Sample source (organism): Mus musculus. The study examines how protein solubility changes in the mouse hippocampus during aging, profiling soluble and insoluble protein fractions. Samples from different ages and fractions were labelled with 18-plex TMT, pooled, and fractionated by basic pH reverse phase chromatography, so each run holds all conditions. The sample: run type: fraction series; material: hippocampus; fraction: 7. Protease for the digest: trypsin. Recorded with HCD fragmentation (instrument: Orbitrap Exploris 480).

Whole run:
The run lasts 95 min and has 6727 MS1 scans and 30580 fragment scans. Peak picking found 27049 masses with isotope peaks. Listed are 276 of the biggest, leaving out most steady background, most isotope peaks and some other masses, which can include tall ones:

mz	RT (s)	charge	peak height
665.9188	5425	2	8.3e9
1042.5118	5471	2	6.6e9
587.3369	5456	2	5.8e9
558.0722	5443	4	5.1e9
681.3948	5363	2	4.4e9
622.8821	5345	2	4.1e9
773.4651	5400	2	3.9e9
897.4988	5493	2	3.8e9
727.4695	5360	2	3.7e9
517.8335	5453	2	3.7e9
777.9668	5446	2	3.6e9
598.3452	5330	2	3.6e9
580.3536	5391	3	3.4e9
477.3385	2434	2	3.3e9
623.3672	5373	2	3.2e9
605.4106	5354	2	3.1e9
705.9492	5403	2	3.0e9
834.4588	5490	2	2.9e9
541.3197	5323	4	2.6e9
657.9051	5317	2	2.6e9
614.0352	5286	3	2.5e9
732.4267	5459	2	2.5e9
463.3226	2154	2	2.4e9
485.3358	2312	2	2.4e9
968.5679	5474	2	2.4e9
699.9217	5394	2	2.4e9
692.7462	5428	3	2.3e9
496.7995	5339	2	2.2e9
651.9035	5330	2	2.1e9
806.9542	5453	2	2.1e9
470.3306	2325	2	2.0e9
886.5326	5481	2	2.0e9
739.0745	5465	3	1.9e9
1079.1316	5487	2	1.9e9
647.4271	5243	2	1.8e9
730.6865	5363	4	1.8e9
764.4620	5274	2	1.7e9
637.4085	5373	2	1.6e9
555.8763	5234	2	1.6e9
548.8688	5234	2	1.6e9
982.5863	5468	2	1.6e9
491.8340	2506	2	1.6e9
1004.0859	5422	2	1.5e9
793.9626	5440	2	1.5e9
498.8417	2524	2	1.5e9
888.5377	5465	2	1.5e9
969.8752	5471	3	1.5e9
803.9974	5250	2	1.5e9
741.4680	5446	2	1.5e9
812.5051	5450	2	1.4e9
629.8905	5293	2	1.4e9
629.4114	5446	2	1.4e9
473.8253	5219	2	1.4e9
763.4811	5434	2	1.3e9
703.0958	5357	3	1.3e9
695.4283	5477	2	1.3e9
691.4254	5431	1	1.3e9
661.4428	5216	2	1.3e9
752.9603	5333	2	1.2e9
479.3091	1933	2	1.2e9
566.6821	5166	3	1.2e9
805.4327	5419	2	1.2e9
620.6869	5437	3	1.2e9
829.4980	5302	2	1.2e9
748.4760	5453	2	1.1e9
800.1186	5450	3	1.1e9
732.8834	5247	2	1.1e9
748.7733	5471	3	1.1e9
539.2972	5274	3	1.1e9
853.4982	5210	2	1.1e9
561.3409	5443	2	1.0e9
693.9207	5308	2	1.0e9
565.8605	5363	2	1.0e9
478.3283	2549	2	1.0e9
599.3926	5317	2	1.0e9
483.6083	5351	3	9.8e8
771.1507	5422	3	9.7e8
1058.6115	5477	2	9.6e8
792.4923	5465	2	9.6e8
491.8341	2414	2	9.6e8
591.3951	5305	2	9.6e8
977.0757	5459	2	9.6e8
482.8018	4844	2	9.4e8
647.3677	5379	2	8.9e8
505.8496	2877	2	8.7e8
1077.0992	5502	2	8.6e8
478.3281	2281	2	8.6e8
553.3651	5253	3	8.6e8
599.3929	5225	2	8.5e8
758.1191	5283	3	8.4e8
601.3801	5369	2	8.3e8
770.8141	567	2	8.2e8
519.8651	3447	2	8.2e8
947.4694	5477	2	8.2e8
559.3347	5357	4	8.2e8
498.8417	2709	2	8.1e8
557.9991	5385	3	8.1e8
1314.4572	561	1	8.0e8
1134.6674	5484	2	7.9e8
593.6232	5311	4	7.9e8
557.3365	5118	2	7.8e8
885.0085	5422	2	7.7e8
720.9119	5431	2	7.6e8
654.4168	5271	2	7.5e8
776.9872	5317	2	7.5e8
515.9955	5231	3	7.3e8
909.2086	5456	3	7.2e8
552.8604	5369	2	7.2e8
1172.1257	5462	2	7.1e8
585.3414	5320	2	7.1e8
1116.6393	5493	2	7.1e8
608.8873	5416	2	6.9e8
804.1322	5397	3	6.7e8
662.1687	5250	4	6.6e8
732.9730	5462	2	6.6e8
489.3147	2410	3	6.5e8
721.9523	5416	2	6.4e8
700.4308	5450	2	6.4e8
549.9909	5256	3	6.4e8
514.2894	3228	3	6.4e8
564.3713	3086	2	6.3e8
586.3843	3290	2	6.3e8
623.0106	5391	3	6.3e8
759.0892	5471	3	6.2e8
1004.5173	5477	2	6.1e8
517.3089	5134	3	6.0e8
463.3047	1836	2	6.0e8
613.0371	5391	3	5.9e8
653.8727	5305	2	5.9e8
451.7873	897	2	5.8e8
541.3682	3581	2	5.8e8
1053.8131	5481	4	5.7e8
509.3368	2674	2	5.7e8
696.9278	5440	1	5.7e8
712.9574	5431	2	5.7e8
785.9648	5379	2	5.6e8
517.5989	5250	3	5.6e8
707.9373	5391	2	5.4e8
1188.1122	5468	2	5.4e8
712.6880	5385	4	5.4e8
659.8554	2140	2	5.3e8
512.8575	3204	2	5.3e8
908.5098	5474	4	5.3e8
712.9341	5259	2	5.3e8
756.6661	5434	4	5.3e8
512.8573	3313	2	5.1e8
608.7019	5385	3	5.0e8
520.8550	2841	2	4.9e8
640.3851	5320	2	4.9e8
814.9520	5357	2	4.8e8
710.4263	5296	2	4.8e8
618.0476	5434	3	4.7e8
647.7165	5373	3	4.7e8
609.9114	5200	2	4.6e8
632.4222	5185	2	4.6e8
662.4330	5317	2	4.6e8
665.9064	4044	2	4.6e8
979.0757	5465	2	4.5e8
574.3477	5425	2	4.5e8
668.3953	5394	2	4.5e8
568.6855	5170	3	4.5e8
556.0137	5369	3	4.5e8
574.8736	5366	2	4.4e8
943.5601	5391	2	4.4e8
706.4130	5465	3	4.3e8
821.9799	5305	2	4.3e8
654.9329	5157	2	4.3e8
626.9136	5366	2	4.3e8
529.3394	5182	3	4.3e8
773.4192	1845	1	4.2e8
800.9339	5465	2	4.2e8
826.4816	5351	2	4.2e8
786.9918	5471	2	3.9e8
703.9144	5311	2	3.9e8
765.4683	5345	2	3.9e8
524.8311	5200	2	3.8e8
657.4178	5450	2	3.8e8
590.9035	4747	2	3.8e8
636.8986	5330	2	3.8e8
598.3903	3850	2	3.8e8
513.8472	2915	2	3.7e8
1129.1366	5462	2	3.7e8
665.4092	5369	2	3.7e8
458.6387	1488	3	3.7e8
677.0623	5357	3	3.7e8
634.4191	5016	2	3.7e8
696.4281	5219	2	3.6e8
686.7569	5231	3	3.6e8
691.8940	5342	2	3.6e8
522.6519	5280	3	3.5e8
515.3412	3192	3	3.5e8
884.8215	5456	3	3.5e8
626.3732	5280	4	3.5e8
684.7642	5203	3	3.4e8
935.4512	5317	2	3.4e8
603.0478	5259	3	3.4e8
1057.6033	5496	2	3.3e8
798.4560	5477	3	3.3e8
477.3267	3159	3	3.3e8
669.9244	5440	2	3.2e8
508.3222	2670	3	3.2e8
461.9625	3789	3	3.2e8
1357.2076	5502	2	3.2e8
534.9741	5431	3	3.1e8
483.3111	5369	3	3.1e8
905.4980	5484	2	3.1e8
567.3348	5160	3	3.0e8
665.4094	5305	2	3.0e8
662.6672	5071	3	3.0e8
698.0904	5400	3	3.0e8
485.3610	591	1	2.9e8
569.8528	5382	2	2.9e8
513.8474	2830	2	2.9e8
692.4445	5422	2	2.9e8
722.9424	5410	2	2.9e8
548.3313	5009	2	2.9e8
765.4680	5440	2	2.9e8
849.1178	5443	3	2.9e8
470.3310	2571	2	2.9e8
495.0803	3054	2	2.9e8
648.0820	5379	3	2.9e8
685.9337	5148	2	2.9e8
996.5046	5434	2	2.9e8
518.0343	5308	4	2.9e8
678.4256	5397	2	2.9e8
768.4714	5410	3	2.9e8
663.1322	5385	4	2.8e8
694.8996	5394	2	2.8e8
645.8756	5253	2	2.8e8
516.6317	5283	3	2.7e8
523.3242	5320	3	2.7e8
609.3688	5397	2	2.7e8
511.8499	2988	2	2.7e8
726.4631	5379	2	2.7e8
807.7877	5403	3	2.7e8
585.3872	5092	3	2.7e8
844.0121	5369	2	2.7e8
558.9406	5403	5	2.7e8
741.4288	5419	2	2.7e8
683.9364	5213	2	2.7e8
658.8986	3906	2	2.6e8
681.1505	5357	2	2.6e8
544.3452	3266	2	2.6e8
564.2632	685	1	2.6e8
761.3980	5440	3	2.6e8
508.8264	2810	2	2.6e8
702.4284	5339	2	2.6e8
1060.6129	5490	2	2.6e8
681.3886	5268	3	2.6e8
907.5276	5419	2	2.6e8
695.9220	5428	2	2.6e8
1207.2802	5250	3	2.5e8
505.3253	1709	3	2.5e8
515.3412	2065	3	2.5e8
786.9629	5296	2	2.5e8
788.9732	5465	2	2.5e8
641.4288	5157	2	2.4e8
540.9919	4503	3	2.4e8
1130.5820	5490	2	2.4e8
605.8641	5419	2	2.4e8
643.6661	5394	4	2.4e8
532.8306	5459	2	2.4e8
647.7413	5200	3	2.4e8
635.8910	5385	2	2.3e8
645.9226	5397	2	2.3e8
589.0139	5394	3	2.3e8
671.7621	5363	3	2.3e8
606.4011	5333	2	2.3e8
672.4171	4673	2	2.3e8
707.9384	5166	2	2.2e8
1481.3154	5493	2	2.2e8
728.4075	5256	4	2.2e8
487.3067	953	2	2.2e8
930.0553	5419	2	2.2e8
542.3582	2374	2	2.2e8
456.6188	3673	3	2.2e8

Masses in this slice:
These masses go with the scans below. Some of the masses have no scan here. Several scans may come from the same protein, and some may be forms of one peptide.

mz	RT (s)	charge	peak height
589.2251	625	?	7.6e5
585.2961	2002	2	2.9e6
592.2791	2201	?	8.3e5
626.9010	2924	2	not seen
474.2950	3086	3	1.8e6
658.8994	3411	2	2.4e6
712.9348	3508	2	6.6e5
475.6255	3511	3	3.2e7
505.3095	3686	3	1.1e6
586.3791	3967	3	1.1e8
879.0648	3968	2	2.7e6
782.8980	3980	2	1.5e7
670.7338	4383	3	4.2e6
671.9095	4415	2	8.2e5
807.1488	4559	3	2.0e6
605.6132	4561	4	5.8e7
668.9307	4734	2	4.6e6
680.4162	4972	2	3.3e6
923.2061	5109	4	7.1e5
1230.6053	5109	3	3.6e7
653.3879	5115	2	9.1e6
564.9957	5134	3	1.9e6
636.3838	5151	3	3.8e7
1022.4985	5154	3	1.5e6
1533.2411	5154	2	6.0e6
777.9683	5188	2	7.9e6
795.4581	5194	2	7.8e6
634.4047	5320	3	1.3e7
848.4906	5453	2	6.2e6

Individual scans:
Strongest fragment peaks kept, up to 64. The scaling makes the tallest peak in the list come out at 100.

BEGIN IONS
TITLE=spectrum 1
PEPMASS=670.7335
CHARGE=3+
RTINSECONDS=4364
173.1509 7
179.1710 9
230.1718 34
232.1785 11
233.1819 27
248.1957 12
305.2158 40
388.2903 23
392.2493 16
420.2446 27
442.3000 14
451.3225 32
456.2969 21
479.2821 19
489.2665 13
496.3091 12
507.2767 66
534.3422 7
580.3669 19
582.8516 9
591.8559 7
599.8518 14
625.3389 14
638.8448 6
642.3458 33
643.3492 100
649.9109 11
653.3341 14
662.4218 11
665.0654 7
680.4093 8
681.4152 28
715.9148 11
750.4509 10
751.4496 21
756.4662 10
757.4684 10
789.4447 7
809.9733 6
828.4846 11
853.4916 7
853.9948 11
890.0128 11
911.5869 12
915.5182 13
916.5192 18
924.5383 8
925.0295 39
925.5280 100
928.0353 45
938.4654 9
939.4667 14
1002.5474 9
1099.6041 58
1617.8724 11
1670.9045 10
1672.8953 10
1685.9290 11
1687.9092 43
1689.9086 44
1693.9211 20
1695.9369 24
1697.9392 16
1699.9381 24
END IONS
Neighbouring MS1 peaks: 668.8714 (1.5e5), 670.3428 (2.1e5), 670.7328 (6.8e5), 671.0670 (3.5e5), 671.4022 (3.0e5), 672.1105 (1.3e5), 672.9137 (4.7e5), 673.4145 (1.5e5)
Call: [TMTpro]-SSK[TMTpro]PSSFTEK[TMTpro]
Confidence in the match: very strong
Source protein: Rho GTPase-activating protein 32 (Arhgap32, Q811P8)
Annotation: cleaved tag 305.2158, b1 392.2493, y1 451.3225, b3^2 456.2969, b2 479.2821, b4-NH3^2 496.3091, y2 580.3669, b6-H2O^2 582.8516, b6^2 591.8559, y3 681.4152, b8^2 715.9148, y9^2 809.9733, y4 828.4846, b3 911.5869, y5 915.5182, y6 1002.5474, y7 1099.6041

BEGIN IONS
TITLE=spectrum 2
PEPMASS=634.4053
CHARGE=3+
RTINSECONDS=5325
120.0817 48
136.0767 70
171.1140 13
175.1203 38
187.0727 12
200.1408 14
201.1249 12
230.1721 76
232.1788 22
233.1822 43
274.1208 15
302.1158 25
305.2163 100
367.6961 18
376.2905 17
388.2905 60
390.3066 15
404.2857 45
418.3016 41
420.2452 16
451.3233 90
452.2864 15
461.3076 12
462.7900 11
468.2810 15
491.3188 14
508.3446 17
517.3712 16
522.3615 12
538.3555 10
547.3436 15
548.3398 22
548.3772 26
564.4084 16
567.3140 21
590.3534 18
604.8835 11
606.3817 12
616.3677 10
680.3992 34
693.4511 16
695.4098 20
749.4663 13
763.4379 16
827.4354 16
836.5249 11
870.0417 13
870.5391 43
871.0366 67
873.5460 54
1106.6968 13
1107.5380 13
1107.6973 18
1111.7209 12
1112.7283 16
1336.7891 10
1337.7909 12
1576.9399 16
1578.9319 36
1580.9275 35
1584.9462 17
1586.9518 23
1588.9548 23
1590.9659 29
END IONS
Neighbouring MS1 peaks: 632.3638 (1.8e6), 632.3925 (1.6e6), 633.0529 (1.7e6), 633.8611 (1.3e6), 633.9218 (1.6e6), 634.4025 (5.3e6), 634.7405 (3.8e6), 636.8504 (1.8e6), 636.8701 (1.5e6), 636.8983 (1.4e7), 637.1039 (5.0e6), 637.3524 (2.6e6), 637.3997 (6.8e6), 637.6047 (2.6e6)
Call: [TMTpro]-VSIGK[TMTpro]DELK[TMTpro]
Confidence in the match: strong
Source protein: Negative elongation factor D (Nelfcd, Q922L6)
Annotation: cleaved tag 305.2163, a1 376.2905, b1 404.2857, y1 451.3233, b2 491.3188, y2 564.4084, b6^2 604.8835, y3 693.4511, y8^2 749.4663, b7 1337.7909

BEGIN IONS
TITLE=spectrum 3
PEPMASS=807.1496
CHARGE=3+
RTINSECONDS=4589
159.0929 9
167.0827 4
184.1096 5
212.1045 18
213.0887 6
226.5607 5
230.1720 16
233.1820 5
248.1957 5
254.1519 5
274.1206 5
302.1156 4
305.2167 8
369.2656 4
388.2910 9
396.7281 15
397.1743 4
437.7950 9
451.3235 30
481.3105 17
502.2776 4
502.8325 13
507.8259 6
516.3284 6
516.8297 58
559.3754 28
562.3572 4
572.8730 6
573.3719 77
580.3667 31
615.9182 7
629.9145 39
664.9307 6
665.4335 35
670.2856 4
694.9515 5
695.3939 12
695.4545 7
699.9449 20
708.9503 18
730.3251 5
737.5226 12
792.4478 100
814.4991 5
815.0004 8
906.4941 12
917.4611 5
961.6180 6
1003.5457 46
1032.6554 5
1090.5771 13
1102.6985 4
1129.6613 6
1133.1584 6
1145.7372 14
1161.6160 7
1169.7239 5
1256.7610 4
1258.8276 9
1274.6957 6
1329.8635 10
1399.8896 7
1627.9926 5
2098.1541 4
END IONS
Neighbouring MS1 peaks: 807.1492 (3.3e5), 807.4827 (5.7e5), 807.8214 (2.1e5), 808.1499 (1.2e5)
Call: [TMTpro]-K[TMTpro]HSAILASPNPDEK[TMTpro]
Confidence in the match: very strong
Source protein: Syntaxin-1A (Stx1a, O35526)
Annotation: PN-CO internal 184.1096, PN internal 212.1045, PD internal 213.0887, cleaved tag 305.2167, b1^2 369.2656, y4^2 396.7281, b2^2 437.7950, y1 451.3235, b3^2 481.3105, y6^2 502.2776, b4-H2O^2 507.8259, b4^2 516.8297, y2-H2O 562.3572, b5^2 573.3719, y2 580.3667, b6^2 629.9145, b7^2 665.4335, y3 695.3939, b8-H2O^2 699.9449, b8^2 708.9503, b1 737.5226, y4 792.4478, b10^2 814.4991, b10^2 13C 815.0004, y5 906.4941, b3 961.6180, y6 1003.5457, b4 1032.6554, y7 1090.5771, b5 1145.7372, y8 1161.6160, b6 1258.8276, y9 1274.6957, b7 1329.8635, b10 1627.9926

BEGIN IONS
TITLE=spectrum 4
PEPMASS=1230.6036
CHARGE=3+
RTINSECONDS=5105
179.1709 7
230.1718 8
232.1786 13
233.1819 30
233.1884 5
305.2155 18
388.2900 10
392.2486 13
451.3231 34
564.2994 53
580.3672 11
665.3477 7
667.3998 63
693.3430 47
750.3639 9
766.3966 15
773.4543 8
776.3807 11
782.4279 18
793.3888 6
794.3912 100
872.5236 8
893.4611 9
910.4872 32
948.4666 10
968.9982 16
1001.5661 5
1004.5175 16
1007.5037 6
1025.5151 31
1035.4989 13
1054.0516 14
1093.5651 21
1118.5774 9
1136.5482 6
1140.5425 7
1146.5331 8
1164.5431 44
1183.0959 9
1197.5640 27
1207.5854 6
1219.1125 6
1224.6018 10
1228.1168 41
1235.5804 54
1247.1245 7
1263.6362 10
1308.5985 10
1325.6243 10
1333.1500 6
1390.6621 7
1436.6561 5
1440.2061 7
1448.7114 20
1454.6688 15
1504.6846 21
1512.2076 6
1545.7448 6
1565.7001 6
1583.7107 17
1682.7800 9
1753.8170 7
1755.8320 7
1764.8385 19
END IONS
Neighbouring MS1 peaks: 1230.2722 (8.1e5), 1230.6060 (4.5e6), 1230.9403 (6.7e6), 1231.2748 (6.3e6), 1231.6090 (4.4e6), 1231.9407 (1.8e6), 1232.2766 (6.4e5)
Call: [TMTpro]-SGDETPGSEAPGDK[TMTpro]AVEEQGDDQDSEK[TMTpro]
Confidence in the match: very strong
Source protein: Heterogeneous nuclear ribonucleoprotein U-like protein 2 (Hnrnpul2, Q00PI9)
Annotation: cleaved tag 305.2155, b1 392.2486, y1 451.3231, b3 564.2994, y2 580.3672, a4 665.3477, y3 667.3998, b4 693.3430, a5 766.3966, PGDK[TMTpro]A internal 773.4543, b5-H2O 776.3807, y4 782.4279, b5 794.3912, PGDK[TMTpro]AV internal 872.5236, y5-NH3 893.4611, y5 910.4872, b7 948.4666, b14^2 968.9982, b15^2 1004.5175, y6-H2O 1007.5037, y6 1025.5151, b8 1035.4989, b16^2 1054.0516, y14^2 1093.5651, b17^2 1118.5774, a9 1136.5482, y7 1140.5425, b9-H2O 1146.5331, b9 1164.5431, b18^2 1183.0959, y8 1197.5640, a10 1207.5854, y17-H2O^2 1219.1125, parent-H2O^3 1224.6018, y17^2 1228.1168, b10 1235.5804, b19^2 1247.1245, y18^2 1263.6362, y9-NH3 1308.5985, y9 1325.6243, b21^2 1333.1500, b22^2 1390.6621, y10-H2O 1436.6561, y22-NH3^2 1440.2061, y22^2 1448.7114, y10 1454.6688, b13 1504.6846, b24^2 1512.2076, y11-H2O 1565.7001, y11 1583.7107, y12 1682.7800, y13 1753.8170

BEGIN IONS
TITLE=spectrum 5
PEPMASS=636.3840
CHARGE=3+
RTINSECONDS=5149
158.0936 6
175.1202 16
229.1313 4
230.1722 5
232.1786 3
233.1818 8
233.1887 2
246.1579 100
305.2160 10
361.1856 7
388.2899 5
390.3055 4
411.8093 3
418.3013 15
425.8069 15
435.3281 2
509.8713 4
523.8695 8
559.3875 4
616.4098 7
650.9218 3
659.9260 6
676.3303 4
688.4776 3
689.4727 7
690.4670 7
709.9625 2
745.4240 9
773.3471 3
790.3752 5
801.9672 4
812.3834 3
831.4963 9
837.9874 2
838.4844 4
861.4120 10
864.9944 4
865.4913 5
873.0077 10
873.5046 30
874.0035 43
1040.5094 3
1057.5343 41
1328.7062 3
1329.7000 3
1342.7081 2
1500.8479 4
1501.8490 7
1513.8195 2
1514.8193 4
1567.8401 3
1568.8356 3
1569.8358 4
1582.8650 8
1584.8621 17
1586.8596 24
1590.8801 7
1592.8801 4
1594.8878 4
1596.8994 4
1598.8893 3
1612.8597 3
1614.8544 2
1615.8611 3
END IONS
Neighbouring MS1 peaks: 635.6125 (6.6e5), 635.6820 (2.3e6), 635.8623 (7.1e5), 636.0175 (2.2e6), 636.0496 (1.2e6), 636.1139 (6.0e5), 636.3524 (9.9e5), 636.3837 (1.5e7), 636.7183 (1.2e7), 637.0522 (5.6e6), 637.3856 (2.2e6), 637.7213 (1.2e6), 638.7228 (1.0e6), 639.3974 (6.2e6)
Call: [TMTpro]-LK[TMTpro]PVANSVEDAR
Confidence in the match: very strong
Source protein: Raftlin (Rftn1, Q6A0D4)
Annotation: y1-NH3 158.0936, y1 175.1202, y2-NH3 229.1313, y2 246.1579, cleaved tag 305.2160, y3 361.1856, a1 390.3055, b1 418.3013, b2^2 425.8069, b4^2 523.8695, b5^2 559.3875, b6^2 616.4098, b7-H2O^2 650.9218, b7^2 659.9260, y6 676.3303, y11^2 745.4240, y7-NH3 773.3471, y7 790.3752, b10^2 831.4963, y8 861.4120, y10-NH3 1040.5094, y10 1057.5343

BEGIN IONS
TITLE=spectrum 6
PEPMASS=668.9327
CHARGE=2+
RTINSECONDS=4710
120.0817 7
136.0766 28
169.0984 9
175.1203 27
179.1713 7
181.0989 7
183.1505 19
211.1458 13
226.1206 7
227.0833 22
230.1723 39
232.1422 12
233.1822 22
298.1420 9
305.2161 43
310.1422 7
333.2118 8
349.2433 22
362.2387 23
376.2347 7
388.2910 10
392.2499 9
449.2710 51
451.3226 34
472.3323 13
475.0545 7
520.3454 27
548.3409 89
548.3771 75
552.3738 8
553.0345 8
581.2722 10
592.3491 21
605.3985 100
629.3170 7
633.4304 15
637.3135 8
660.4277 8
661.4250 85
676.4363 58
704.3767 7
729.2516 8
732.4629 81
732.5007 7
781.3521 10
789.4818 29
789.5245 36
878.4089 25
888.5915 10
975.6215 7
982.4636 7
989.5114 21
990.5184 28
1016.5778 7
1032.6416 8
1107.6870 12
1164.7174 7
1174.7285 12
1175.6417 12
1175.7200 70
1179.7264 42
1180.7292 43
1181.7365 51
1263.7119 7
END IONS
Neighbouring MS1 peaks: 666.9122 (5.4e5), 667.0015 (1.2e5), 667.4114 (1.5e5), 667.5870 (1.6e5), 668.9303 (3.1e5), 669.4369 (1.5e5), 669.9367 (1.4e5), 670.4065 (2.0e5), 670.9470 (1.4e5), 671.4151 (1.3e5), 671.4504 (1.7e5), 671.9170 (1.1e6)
Call: [TMTpro]-GSVLAGPK[TMTpro]
Confidence in the match: very strong
Source protein: Actin-binding protein WASF2 (Wasf2, Q8BH43)
Annotation: AGP internal 226.1206, cleaved tag 305.2161, b1 362.2387, b2 449.2710, y1 451.3226, a3 520.3454, b3 548.3409, y2 548.3771, y3 605.3985, a4 633.4304, b4 661.4250, y4 676.4363, b5 732.4629, b6 789.4818, y5 789.5245, y6 888.5915, y7 975.6215

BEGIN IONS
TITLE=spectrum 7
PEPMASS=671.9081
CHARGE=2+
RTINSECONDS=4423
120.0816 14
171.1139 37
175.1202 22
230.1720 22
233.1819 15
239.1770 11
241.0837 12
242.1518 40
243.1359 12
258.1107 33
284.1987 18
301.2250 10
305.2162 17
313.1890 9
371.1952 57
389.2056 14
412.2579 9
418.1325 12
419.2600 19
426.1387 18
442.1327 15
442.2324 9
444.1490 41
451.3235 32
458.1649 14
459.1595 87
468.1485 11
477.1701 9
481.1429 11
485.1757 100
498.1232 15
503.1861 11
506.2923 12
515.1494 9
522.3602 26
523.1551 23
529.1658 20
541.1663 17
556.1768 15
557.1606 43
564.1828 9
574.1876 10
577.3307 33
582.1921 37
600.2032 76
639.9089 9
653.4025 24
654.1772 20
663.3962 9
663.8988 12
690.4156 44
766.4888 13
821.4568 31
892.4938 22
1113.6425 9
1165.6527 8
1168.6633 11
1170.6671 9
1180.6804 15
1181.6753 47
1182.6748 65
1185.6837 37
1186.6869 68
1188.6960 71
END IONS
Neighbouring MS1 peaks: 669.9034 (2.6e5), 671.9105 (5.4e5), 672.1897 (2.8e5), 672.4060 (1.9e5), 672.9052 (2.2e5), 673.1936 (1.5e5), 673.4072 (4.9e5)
Call: [TMTpro]-NSALMAK[TMTpro]
Confidence in the match: very strong
Source protein: Pleiotropic regulator 1 (Plrg1, Q922V4)
Annotation: cleaved tag 305.2162, b1 419.2600, y1 451.3235, b2 506.2923, y2 522.3602, b3 577.3307, y3 653.4025, parent-NH3^2 663.3962, parent-NH3^2 13C 663.8988, b4 690.4156, y4 766.4888, b5 821.4568, b6 892.4938

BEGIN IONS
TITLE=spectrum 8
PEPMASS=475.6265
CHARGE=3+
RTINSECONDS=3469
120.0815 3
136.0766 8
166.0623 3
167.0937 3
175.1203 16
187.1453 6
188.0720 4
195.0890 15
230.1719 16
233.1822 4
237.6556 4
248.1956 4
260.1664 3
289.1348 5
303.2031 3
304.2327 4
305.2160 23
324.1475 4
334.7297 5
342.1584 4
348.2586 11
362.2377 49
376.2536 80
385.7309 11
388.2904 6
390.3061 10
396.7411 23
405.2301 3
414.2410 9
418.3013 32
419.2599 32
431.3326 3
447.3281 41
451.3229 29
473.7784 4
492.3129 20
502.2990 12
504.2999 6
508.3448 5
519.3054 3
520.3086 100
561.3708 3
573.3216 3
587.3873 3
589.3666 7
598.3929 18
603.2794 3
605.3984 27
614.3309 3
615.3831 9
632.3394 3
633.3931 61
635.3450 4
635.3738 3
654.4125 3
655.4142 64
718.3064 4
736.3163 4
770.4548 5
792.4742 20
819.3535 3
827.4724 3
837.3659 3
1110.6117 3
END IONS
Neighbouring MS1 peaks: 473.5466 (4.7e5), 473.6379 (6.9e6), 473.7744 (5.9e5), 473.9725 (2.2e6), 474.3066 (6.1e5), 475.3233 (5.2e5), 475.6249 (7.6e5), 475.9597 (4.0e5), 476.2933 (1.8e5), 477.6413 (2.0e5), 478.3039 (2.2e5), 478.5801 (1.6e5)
Call: [TMTpro]-NTIHGFK[TMTpro]
Confidence in the match: very strong
Source protein: Heat shock 70 kDa protein 4L (Hspa4l, P48722)
Annotation: imm(F) 120.0815, HG-CO internal 167.0937, HG internal 195.0890, cleaved tag 305.2160, HGF internal 342.1584, b4^2 385.7309, y4^2 396.7411, b5^2 414.2410, b1 419.2599, y1 451.3229, a2 492.3129, b2-H2O 502.2990, b2 520.3086, y2 598.3929, a3 605.3984, b3-H2O 615.3831, b3 633.3931, y3 655.4142, b4 770.4548, y4 792.4742, b5 827.4724

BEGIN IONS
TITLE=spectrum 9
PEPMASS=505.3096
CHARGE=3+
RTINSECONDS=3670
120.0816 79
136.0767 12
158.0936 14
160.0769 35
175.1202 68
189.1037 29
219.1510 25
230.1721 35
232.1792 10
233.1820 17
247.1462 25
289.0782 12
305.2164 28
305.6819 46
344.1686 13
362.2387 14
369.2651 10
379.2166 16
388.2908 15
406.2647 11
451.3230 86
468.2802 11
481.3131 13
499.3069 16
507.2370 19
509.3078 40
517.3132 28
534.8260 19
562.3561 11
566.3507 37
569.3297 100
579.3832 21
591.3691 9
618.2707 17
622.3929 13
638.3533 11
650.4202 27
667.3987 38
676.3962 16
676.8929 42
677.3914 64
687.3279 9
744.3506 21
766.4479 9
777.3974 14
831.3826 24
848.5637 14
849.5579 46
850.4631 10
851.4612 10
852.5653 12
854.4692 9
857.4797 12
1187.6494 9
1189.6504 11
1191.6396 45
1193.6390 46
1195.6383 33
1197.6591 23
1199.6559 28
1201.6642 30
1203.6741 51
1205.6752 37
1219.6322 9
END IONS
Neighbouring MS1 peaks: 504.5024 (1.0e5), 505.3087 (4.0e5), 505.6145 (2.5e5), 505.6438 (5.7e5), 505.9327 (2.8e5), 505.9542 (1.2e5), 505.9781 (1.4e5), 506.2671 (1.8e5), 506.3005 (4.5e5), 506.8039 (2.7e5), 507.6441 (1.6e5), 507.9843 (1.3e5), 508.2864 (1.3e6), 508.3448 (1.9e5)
Call: [TMTpro]-K[TMTpro]MEALSAR
Confidence in the match: strong
Source protein: Calmodulin-regulated spectrin-associated protein 1 (Camsap1, A2AHC3)
Annotation: y1-NH3 158.0936, y1 175.1202, cleaved tag 305.2164, b1^2 369.2651, b3^2 499.3069, y5 517.3132, b4^2 534.8260, b5^2 591.3691, y7 777.3974

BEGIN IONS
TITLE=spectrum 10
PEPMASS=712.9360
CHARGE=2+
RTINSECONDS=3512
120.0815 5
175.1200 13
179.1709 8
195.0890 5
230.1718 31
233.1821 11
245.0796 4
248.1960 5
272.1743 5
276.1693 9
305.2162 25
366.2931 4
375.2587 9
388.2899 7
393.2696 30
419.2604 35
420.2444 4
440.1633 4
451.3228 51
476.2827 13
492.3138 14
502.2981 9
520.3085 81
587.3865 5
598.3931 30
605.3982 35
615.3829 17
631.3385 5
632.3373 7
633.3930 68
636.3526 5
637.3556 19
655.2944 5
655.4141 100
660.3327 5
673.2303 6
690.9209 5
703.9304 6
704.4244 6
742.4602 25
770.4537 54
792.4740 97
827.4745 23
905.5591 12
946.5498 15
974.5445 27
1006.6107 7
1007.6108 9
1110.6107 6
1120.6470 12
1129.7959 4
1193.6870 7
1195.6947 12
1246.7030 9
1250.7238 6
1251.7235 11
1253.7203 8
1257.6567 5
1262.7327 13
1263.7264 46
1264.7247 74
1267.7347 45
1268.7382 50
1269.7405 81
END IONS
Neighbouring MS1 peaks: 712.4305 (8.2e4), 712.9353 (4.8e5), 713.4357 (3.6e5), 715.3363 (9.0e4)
Same neutral mass as scan 8, in a different charge state. Recurring here: scan 8's b2, b3, b4, b5, y1, y2, y3 and y4.
Call: [TMTpro]-NTIHGFK[TMTpro]
Confidence in the match: very strong
Source protein: Heat shock 70 kDa protein 4L (Hspa4l, P48722)
Annotation: imm(F) 120.0815, HG internal 195.0890, cleaved tag 305.2162, b1 419.2604, y1 451.3228, a2 492.3138, b2-H2O 502.2981, b2 520.3085, y2 598.3931, a3 605.3982, b3-H2O 615.3829, b3 633.3930, y3 655.4141, parent-H2O^2 703.9304, parent-NH3^2 704.4244, a4 742.4602, b4 770.4537, y4 792.4740, b5 827.4745, y5 905.5591, a6 946.5498, b6 974.5445, y6 1006.6107, y6 13C 1007.6108

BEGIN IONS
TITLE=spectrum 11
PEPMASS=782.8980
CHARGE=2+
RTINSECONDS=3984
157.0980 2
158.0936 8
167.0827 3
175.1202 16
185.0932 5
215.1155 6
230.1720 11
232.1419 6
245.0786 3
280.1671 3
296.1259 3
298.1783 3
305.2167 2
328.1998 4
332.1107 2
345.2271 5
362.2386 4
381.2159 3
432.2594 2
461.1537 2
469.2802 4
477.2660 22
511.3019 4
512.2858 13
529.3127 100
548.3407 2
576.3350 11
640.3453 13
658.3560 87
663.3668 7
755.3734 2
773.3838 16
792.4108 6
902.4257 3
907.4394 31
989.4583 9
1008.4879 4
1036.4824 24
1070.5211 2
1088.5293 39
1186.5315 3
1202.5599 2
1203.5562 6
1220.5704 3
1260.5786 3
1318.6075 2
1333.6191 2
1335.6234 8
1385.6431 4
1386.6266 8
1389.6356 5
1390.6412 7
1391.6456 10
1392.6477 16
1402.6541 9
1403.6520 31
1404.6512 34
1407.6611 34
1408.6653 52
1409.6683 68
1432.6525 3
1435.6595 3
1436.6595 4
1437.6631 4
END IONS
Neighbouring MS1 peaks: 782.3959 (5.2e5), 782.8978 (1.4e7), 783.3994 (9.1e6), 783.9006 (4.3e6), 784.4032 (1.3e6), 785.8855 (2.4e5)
Call: [TMTpro]-GDVSEDEPSLGR
Confidence in the match: very strong
Source protein: mRNA cap guanine-N(7) methyltransferase (Rnmt, Q9D0L8)
Annotation: PS-CO internal 157.0980, y1-NH3 158.0936, PS-H2O internal 167.0827, y1 175.1202, PS internal 185.0932, y2-NH3 215.1155, y2 232.1419, ED internal 245.0786, PSL-H2O internal 280.1671, PSL internal 298.1783, cleaved tag 305.2167, y3-NH3 328.1998, SED internal 332.1107, y3 345.2271, b1 362.2386, y4 432.2594, SEDE internal 461.1537, b2 477.2660, y5-H2O 511.3019, y5-NH3 512.2858, y5 529.3127, a3 548.3407, b3 576.3350, y6-H2O 640.3453, y6 658.3560, b4 663.3668, y7-H2O 755.3734, y7 773.3838, b5 792.4108, y8 902.4257, b6 907.4394, y9 989.4583, a7 1008.4879, b7 1036.4824, y10-H2O 1070.5211, y10 1088.5293, y11-NH3 1186.5315, b9-H2O 1202.5599, y11 1203.5562, b9 1220.5704

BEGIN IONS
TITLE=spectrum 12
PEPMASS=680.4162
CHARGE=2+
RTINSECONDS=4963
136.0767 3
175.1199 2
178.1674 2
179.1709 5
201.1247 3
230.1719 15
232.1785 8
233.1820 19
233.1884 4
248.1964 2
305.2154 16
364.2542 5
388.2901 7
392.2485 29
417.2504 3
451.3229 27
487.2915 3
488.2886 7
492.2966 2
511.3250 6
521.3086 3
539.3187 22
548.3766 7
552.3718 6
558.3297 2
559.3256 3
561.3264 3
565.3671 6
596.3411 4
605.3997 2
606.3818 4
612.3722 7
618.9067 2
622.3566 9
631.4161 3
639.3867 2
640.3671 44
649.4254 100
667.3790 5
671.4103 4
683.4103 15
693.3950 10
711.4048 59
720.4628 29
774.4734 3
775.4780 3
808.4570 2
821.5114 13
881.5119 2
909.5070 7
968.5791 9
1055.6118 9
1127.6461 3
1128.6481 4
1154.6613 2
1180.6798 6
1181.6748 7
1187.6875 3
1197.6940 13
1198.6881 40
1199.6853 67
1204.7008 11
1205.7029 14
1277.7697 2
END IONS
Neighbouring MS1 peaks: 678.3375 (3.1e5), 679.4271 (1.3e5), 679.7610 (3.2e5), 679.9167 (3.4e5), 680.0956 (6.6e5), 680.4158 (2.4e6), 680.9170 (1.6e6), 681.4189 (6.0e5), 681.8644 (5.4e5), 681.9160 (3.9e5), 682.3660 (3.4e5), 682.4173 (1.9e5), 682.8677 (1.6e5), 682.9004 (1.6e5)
Call: [TMTpro]-SFTAPTK[TMTpro]
Confidence in the match: very strong
Source protein: Serine/threonine-protein kinase MRCK alpha (Cdc42bpa, Q3UU96)
Annotation: cleaved tag 305.2154, a1 364.2542, b1 392.2485, y1 451.3229, a2 511.3250, b2-H2O 521.3086, b2 539.3187, y2 552.3718, a3 612.3722, b3-H2O 622.3566, y3-H2O 631.4161, b3 640.3671, y3 649.4254, parent-H2O^2 671.4103, a4 683.4103, b4-H2O 693.3950, b4 711.4048, y4 720.4628, b5 808.4570, y5 821.5114, a6 881.5119, b6 909.5070, y6 968.5791

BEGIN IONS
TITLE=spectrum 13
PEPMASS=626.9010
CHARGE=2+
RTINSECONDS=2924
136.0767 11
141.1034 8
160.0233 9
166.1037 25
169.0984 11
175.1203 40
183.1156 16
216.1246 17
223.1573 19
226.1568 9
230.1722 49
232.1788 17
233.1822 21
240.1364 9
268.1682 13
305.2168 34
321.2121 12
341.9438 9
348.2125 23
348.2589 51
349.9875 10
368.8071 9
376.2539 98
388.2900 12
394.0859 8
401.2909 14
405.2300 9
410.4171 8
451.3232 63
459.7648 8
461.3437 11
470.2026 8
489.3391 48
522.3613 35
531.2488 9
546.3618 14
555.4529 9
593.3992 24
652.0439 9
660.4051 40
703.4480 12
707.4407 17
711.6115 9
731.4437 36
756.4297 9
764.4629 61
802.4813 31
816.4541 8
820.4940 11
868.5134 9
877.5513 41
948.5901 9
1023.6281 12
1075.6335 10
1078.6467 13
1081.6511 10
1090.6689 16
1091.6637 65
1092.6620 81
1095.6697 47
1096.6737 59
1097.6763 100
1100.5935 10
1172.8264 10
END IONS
Call: [TMTpro]-AIGNAAK[TMTpro]
Confidence in the match: very strong
Source protein: Heat shock 70 kDa protein 4L (Hspa4l, P48722)
Annotation: cleaved tag 305.2168, a1 348.2589, b1 376.2539, y1 451.3232, a2 461.3437, b2 489.3391, y2 522.3613, b3 546.3618, y3 593.3992, b4 660.4051, a5 703.4480, y4 707.4407, b5 731.4437, y5 764.4629, b6 802.4813, y6 877.5513

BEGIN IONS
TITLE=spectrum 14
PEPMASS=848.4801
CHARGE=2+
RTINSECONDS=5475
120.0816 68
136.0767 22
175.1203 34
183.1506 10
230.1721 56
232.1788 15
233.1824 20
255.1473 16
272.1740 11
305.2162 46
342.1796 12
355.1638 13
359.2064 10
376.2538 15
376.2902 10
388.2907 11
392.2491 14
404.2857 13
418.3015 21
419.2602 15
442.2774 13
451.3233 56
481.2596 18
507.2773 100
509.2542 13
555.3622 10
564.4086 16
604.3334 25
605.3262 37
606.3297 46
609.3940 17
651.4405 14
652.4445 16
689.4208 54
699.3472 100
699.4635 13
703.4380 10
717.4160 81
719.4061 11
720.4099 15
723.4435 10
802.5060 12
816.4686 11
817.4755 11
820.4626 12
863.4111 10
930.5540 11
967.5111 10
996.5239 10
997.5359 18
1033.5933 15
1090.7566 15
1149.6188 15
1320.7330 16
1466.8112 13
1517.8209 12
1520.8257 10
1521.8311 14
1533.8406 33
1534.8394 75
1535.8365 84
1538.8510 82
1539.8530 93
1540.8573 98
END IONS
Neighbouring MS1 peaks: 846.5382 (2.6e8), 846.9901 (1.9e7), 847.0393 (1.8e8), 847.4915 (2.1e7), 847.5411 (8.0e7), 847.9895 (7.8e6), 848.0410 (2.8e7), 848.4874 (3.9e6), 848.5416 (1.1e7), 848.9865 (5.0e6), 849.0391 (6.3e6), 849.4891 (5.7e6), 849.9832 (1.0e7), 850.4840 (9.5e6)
Call: [TMTpro]-LEGVVFPYQPSR
Confidence in the match: strong
Source protein: Hyaluronan and proteoglycan link protein 2 (Hapln2, Q9ESM3)
Annotation: imm(F) 120.0816, imm(Y) 136.0767, y1 175.1203, cleaved tag 305.2162, y3-NH3 342.1796, y3 359.2064, b1 418.3015, b4 703.4380, b5 802.5060, y10 1149.6188, b9-NH3 1320.7330, b11 1521.8311

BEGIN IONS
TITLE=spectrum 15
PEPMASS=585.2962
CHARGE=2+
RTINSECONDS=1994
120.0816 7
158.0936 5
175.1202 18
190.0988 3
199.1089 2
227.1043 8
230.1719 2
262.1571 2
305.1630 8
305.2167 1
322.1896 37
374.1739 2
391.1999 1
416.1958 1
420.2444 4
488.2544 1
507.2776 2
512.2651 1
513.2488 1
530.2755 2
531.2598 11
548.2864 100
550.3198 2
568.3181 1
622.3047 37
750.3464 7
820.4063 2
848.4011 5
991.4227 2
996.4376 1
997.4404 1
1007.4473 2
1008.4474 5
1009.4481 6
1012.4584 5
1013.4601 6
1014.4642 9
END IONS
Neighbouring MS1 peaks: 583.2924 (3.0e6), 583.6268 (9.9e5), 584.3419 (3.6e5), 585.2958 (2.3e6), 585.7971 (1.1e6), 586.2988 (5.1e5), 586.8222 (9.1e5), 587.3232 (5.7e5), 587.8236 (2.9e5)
Call: [TMTpro]-DSDPEFR
Confidence in the match: strong
Source protein: 4'-phosphopantetheine phosphatase (Pank4, Q80YV4)
Annotation: imm(F) 120.0816, y1-NH3 158.0936, y1 175.1202, PE-CO internal 199.1089, PE internal 227.1043, y2-NH3 305.1630, cleaved tag 305.2167, y2 322.1896, PEF internal 374.1739, b1 420.2444, b2 507.2776, y4-H2O 530.2755, y4-NH3 531.2598, y4 548.2864, b3 622.3047, y6 750.3464, a5 820.4063, b5 848.4011

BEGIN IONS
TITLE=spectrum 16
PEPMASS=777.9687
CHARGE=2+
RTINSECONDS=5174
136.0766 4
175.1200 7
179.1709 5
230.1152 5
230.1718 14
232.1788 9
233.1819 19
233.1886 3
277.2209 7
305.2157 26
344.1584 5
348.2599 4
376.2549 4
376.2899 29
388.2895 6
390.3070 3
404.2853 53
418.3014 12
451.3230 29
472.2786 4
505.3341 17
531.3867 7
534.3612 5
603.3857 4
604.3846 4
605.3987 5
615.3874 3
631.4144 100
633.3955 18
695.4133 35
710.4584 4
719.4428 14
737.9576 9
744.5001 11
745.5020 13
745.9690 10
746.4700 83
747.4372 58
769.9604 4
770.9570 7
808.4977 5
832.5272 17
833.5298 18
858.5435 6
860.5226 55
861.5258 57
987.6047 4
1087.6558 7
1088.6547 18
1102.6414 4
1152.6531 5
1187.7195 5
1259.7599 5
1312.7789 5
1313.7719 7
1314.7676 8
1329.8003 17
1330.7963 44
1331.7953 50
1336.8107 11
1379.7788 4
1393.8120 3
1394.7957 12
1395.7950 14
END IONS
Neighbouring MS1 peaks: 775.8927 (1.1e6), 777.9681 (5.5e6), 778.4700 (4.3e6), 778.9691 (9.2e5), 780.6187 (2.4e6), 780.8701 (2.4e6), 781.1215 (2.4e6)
Call: [TMTpro]-VTQNLPM[Oxidation]K[TMTpro]
Confidence in the match: very strong
Source protein: Heterogeneous nuclear ribonucleoprotein U-like protein 2 (Hnrnpul2, Q00PI9)
Annotation: cleaved tag 305.2157, TQN internal 344.1584, a1 376.2899, b1 404.2853, y1 451.3230, b2 505.3341, y2-CH4SO 534.3612, a3 605.3987, b3-H2O 615.3874, y3-CH4SO 631.4144, b3 633.3955, y3 695.4133, a4 719.4428, y4-CH4SO 744.5001, parent-CH4SO^2 745.9690, b4 747.4372, y4 808.4977, a5 832.5272, a5 13C 833.5298, y5-CH4SO 858.5435, b5 860.5226, b5 13C 861.5258, y7-CH4SO 1087.6558

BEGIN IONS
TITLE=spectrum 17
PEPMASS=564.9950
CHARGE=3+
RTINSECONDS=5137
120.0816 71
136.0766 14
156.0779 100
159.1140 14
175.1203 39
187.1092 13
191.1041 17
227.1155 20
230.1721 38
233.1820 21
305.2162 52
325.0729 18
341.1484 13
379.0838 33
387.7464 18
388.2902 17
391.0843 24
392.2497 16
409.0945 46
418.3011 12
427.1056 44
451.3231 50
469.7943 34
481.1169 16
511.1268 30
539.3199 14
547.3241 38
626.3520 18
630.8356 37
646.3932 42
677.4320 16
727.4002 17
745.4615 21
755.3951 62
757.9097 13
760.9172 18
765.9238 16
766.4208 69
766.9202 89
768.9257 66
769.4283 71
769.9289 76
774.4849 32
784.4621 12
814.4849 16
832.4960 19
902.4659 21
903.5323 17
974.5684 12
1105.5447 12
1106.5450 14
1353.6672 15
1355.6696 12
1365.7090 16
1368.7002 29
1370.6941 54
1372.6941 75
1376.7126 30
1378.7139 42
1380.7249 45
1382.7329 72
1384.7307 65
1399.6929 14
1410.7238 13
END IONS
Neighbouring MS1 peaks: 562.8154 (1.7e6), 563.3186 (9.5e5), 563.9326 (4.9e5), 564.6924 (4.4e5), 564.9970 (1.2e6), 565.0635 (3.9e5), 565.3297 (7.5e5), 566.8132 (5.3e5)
Call: [TMTpro]-SFSEFPSRK[TMTpro]
Confidence in the match: very strong
Source protein: Superkiller complex protein 2 (Skic2, Q6NZR5)
Annotation: imm(F) 120.0816, cleaved tag 305.2162, y4-NH3^2 387.7464, b1 392.2497, y1 451.3231, y5^2 469.7943, b2 539.3199, b3 626.3520, y3-NH3 677.4320, a4 727.4002, b4 755.3951, y4-NH3 774.4849, b5 902.4659

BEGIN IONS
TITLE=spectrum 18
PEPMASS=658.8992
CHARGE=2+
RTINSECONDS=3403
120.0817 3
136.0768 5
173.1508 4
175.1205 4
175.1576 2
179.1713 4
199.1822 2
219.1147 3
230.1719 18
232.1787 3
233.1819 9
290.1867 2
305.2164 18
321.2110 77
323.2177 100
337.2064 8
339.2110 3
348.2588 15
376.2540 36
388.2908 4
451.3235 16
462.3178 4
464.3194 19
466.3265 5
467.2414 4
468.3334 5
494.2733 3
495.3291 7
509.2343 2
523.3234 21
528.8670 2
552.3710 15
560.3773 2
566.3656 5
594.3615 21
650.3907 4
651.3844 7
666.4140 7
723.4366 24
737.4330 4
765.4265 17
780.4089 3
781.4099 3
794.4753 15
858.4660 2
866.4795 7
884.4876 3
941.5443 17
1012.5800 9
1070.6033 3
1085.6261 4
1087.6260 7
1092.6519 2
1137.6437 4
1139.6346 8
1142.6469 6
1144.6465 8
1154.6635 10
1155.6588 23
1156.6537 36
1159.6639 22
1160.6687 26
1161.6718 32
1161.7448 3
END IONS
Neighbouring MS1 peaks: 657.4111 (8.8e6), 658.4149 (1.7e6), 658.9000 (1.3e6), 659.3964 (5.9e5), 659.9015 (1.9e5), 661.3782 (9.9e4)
Call: [TMTpro]-AFAGNTK[TMTpro]
Confidence in the match: very strong
Source protein: Ephrin type-A receptor 6 (Epha6, Q62413)
Annotation: imm(F) 120.0817, cleaved tag 305.2164, a1 348.2588, b1 376.2540, y1 451.3235, a2 495.3291, b2 523.3234, y2 552.3710, a3 566.3656, b3 594.3615, parent-NH3^2 650.3907, b4 651.3844, y3 666.4140, y4 723.4366, a5 737.4330, b5 765.4265, y5 794.4753, b6 866.4795, y6 941.5443

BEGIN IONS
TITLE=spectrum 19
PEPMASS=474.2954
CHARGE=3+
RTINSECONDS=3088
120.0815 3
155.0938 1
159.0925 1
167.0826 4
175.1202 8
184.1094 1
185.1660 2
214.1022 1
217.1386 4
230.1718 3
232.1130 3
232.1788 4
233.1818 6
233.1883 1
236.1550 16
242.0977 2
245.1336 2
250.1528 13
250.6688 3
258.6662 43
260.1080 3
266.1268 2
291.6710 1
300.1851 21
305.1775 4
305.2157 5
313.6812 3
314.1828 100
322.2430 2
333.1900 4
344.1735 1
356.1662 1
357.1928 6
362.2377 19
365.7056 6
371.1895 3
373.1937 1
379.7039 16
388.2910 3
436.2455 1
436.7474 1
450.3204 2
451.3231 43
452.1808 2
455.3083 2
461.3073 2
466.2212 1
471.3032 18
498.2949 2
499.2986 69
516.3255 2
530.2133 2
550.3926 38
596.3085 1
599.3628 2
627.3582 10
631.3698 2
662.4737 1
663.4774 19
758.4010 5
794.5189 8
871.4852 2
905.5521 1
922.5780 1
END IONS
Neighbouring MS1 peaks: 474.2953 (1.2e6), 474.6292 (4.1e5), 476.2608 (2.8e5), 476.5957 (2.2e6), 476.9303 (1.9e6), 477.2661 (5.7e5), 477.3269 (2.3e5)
Call: [TMTpro]-GHQMLVK[TMTpro]
Confidence in the match: very strong
Source protein: Calcium homeostasis endoplasmic reticulum protein (Cherp, Q8CGZ0)
Annotation: ML-CO internal 217.1386, QM-CO internal 232.1130, ML internal 245.1336, b2^2 250.1528, QM internal 260.1080, HQ internal 266.1268, b3-H2O^2 305.1775, cleaved tag 305.2157, b3^2 314.1828, b1 362.2377, b4-NH3^2 371.1895, QML internal 373.1937, b4^2 379.7039, b5^2 436.2455, b5^2 13C 436.7474, y1 451.3231, a2 471.3032, b2 499.2986, y2 550.3926, a3 599.3628, b3 627.3582, y3 663.4774, b4 758.4010, y4 794.5189, b5 871.4852, y5-NH3 905.5521, y5 922.5780

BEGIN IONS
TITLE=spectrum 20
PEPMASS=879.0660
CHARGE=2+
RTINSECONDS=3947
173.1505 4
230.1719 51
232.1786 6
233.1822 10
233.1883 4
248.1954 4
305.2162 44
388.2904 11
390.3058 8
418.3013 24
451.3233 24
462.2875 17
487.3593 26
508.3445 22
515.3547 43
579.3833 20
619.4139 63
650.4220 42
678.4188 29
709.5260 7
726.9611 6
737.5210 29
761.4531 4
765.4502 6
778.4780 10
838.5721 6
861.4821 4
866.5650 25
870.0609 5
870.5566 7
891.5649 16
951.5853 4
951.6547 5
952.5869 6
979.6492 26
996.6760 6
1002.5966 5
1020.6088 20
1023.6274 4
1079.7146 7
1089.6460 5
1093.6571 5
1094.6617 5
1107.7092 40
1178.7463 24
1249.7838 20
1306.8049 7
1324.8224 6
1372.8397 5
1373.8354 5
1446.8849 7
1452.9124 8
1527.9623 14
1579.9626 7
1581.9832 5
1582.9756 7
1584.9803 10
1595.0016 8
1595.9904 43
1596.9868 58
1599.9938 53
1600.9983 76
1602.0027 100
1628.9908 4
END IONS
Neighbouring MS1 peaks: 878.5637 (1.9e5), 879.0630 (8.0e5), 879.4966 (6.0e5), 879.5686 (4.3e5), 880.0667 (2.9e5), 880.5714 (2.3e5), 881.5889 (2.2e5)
Call: [TMTpro]-K[TMTpro]ELQAAGK[TMTpro]
Confidence in the match: very strong
Source protein: Glucose-6-phosphate isomerase (Gpi, P06745)
Annotation: cleaved tag 305.2162, y1 451.3233, y2 508.3445, y3 579.3833, y4 650.4220, a1 709.5260, b1 737.5210, y5-NH3 761.4531, y5 778.4780, a2 838.5721, b2 866.5650, parent-H2O^2 870.0609, parent-NH3^2 870.5566, y6 891.5649, a3 951.6547, b3 979.6492, y7-H2O 1002.5966, y7 1020.6088, a4 1079.7146, b4 1107.7092, b5 1178.7463, b6 1249.7838, b7 1306.8049

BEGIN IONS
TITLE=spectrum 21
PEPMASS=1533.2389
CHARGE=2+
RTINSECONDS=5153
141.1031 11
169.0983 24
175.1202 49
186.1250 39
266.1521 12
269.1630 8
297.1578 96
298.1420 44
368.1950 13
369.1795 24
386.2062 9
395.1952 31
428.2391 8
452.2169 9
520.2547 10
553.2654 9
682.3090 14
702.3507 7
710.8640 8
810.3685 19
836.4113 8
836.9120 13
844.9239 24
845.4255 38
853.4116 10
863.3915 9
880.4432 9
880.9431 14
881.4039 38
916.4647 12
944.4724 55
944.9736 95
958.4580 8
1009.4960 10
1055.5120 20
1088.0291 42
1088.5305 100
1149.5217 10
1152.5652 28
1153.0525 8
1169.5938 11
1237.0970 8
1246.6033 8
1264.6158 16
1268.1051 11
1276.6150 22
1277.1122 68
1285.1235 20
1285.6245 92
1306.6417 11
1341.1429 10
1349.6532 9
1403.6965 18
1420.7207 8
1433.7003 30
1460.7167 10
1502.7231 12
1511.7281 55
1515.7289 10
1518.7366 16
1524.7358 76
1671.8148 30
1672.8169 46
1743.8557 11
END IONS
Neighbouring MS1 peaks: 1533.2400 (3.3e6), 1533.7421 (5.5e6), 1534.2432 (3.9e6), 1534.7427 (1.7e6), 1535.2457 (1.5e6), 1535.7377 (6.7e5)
Call: [Acetyl]-SAPAQPPAEGTEGAAPGGGPPGPPPNMTSNRR
Confidence in the match: strong
Source protein: Vesicle-associated membrane protein 1 (Vamp1, Q62442)
Annotation: y1 175.1202, PPA internal 266.1521, PAQ internal 297.1578, b3 298.1420, APAQ internal 368.1950, b4 369.1795, PPAE internal 395.1952, y3-NH3 428.2391, PPAEG internal 452.2169, PPAEGT internal 553.2654, y17-NH3^2 836.4113, y17-NH3^2 13C 836.9120, y17^2 844.9239, y17^2 13C 845.4255, y18^2 880.4432, y18^2 13C 880.9431, y20^2 944.4724, y20^2 13C 944.9736, y8-NH3 958.4580, y9-NH3 1055.5120, y23^2 1088.0291, y23^2 13C 1088.5305, y10 1169.5938, y27-NH3^2 1276.6150, y27^2 1285.1235, y12-NH3 1306.6417, y13-NH3 1403.6965, y13 1420.7207, y14-NH3 1460.7167, parent-NH3^2 1524.7358, y17-NH3 1671.8148, y17-NH3 13C 1672.8169

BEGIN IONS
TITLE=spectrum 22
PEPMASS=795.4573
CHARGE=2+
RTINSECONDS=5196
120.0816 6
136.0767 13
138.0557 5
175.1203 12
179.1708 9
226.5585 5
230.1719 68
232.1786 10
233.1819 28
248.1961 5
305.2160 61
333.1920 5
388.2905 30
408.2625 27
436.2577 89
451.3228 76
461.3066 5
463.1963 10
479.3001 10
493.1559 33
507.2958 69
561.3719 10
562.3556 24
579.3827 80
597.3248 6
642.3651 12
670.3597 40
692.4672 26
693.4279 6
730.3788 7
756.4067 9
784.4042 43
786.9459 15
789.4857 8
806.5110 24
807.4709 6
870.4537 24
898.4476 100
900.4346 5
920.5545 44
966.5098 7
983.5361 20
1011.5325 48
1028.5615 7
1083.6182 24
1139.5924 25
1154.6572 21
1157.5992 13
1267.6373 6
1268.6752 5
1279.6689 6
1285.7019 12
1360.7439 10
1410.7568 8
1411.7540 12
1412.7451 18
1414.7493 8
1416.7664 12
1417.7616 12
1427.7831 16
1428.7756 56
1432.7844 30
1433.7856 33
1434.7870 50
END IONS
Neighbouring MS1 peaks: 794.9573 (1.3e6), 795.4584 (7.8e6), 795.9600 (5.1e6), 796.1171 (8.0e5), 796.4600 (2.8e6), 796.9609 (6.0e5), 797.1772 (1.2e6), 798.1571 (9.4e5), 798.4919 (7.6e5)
Call: [TMTpro]-MAYNNIQK[TMTpro]
Confidence in the match: very strong
Source protein: Torsin-1A-interacting protein 1 (Tor1aip1, Q921T2)
Annotation: imm(Y) 136.0767, cleaved tag 305.2160, a1 408.2625, b1 436.2577, y1 451.3228, AYNN internal 463.1963, a2 479.3001, b2 507.2958, y2-H2O 561.3719, y2-NH3 562.3556, y2 579.3827, a3 642.3651, b3 670.3597, y3 692.4672, a4 756.4067, b4 784.4042, parent-NH3^2 786.9459, y4-NH3 789.4857, y4 806.5110, a5 870.4537, b5 898.4476, y5 920.5545, a6 983.5361, b6 1011.5325, y6 1083.6182, b7 1139.5924, y7 1154.6572

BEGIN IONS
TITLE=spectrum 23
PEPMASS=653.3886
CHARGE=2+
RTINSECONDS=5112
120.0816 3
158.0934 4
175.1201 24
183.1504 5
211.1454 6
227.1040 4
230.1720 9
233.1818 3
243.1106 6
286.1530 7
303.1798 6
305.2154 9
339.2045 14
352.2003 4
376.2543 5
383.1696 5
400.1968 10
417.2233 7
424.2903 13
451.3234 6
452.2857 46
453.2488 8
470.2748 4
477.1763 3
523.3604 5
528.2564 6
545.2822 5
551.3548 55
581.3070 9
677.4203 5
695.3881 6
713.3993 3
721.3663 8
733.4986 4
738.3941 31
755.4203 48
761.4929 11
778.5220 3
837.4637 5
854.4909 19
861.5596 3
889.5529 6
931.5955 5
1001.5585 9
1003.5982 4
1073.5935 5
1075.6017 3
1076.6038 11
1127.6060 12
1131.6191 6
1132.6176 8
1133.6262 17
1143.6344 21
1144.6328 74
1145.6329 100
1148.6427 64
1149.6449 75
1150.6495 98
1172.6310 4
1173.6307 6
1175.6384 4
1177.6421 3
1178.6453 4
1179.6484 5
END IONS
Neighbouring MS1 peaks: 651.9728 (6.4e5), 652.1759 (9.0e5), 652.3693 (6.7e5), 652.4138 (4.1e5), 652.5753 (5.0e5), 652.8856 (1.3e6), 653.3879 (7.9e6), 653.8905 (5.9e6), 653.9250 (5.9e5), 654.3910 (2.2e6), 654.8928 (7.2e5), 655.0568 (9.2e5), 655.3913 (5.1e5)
Call: [TMTpro]-FVPLQNQR
Confidence in the match: very strong
Source protein: Phosphorylase b kinase regulatory subunit beta (Phkb, Q7TSH2)
Annotation: imm(F) 120.0816, y1-NH3 158.0934, y1 175.1201, y2-NH3 286.1530, y2 303.1798, cleaved tag 305.2154, PLQ internal 339.2045, y3-NH3 400.1968, y3 417.2233, a1 424.2903, b1 452.2857, PLQN internal 453.2488, a2 523.3604, y4-NH3 528.2564, y4 545.2822, b2 551.3548, PLQNQ internal 581.3070, a4 733.4986, y6-NH3 738.3941, y6 755.4203, b4 761.4929, y7-NH3 837.4637, y7 854.4909, a5 861.5596, b5 889.5529, b6 1003.5982

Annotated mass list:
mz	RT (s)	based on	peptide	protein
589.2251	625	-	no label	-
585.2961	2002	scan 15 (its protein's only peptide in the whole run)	[TMTpro]-DSDPEFR	Pank4 (rests on one peptide)
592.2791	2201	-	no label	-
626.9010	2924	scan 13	[TMTpro]-AIGNAAK[TMTpro]	Hspa4l
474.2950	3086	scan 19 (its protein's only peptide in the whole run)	[TMTpro]-GHQMLVK[TMTpro]	Cherp (rests on one peptide)
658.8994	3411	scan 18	[TMTpro]-AFAGNTK[TMTpro]	Epha6
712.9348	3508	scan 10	[TMTpro]-NTIHGFK[TMTpro]	Hspa4l
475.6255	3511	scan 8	[TMTpro]-NTIHGFK[TMTpro]	Hspa4l
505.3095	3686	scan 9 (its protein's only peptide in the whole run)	[TMTpro]-K[TMTpro]MEALSAR	Camsap1 (rests on one peptide)
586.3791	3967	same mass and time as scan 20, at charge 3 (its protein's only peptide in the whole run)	[TMTpro]-K[TMTpro]ELQAAGK[TMTpro]	Gpi (rests on one peptide)
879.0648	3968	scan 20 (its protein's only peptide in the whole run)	[TMTpro]-K[TMTpro]ELQAAGK[TMTpro]	Gpi (rests on one peptide)
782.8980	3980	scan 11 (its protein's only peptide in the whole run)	[TMTpro]-GDVSEDEPSLGR	Rnmt (rests on one peptide)
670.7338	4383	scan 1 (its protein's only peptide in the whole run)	[TMTpro]-SSK[TMTpro]PSSFTEK[TMTpro]	Arhgap32 (rests on one peptide)
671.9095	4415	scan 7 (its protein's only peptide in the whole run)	[TMTpro]-NSALMAK[TMTpro]	Plrg1 (rests on one peptide)
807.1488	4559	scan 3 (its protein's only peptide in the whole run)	[TMTpro]-K[TMTpro]HSAILASPNPDEK[TMTpro]	Stx1a (rests on one peptide)
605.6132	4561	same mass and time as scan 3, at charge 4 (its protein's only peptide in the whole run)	[TMTpro]-K[TMTpro]HSAILASPNPDEK[TMTpro]	Stx1a (rests on one peptide)
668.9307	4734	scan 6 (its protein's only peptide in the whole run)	[TMTpro]-GSVLAGPK[TMTpro]	Wasf2 (rests on one peptide)
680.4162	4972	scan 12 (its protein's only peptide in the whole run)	[TMTpro]-SFTAPTK[TMTpro]	Cdc42bpa (rests on one peptide)
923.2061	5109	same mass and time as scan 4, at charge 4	[TMTpro]-SGDETPGSEAPGDK[TMTpro]AVEEQGDDQDSEK[TMTpro]	Hnrnpul2
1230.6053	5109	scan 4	[TMTpro]-SGDETPGSEAPGDK[TMTpro]AVEEQGDDQDSEK[TMTpro]	Hnrnpul2
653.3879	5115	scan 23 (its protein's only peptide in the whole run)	[TMTpro]-FVPLQNQR	Phkb (rests on one peptide)
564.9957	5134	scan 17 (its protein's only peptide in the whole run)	[TMTpro]-SFSEFPSRK[TMTpro]	Skic2 (rests on one peptide)
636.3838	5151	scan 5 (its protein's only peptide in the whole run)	[TMTpro]-LK[TMTpro]PVANSVEDAR	Rftn1 (rests on one peptide)
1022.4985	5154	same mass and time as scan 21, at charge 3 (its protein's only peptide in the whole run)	[Acetyl]-SAPAQPPAEGTEGAAPGGGPPGPPPNMTSNRR	Vamp1 (rests on one peptide)
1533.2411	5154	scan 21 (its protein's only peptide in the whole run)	[Acetyl]-SAPAQPPAEGTEGAAPGGGPPGPPPNMTSNRR	Vamp1 (rests on one peptide)
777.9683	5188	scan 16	[TMTpro]-VTQNLPM[Oxidation]K[TMTpro]	Hnrnpul2
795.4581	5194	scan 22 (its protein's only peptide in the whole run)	[TMTpro]-MAYNNIQK[TMTpro]	Tor1aip1 (rests on one peptide)
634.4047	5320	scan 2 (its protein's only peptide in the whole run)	[TMTpro]-VSIGK[TMTpro]DELK[TMTpro]	Nelfcd (rests on one peptide)
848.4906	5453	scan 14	[TMTpro]-LEGVVFPYQPSR	Hapln2

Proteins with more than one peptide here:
- Scans 4 and 16: 2 peptides of Heterogeneous nuclear ribonucleoprotein U-like protein 2 (Hnrnpul2, Q00PI9). These scans cover residues 159-185 and 296-303 of its 745 residues.
- Scans 8, 10 and 13: 2 peptides of Heat shock 70 kDa protein 4L (Hspa4l, P48722). These scans cover residues 47-53 and 62-68 of its 838 residues.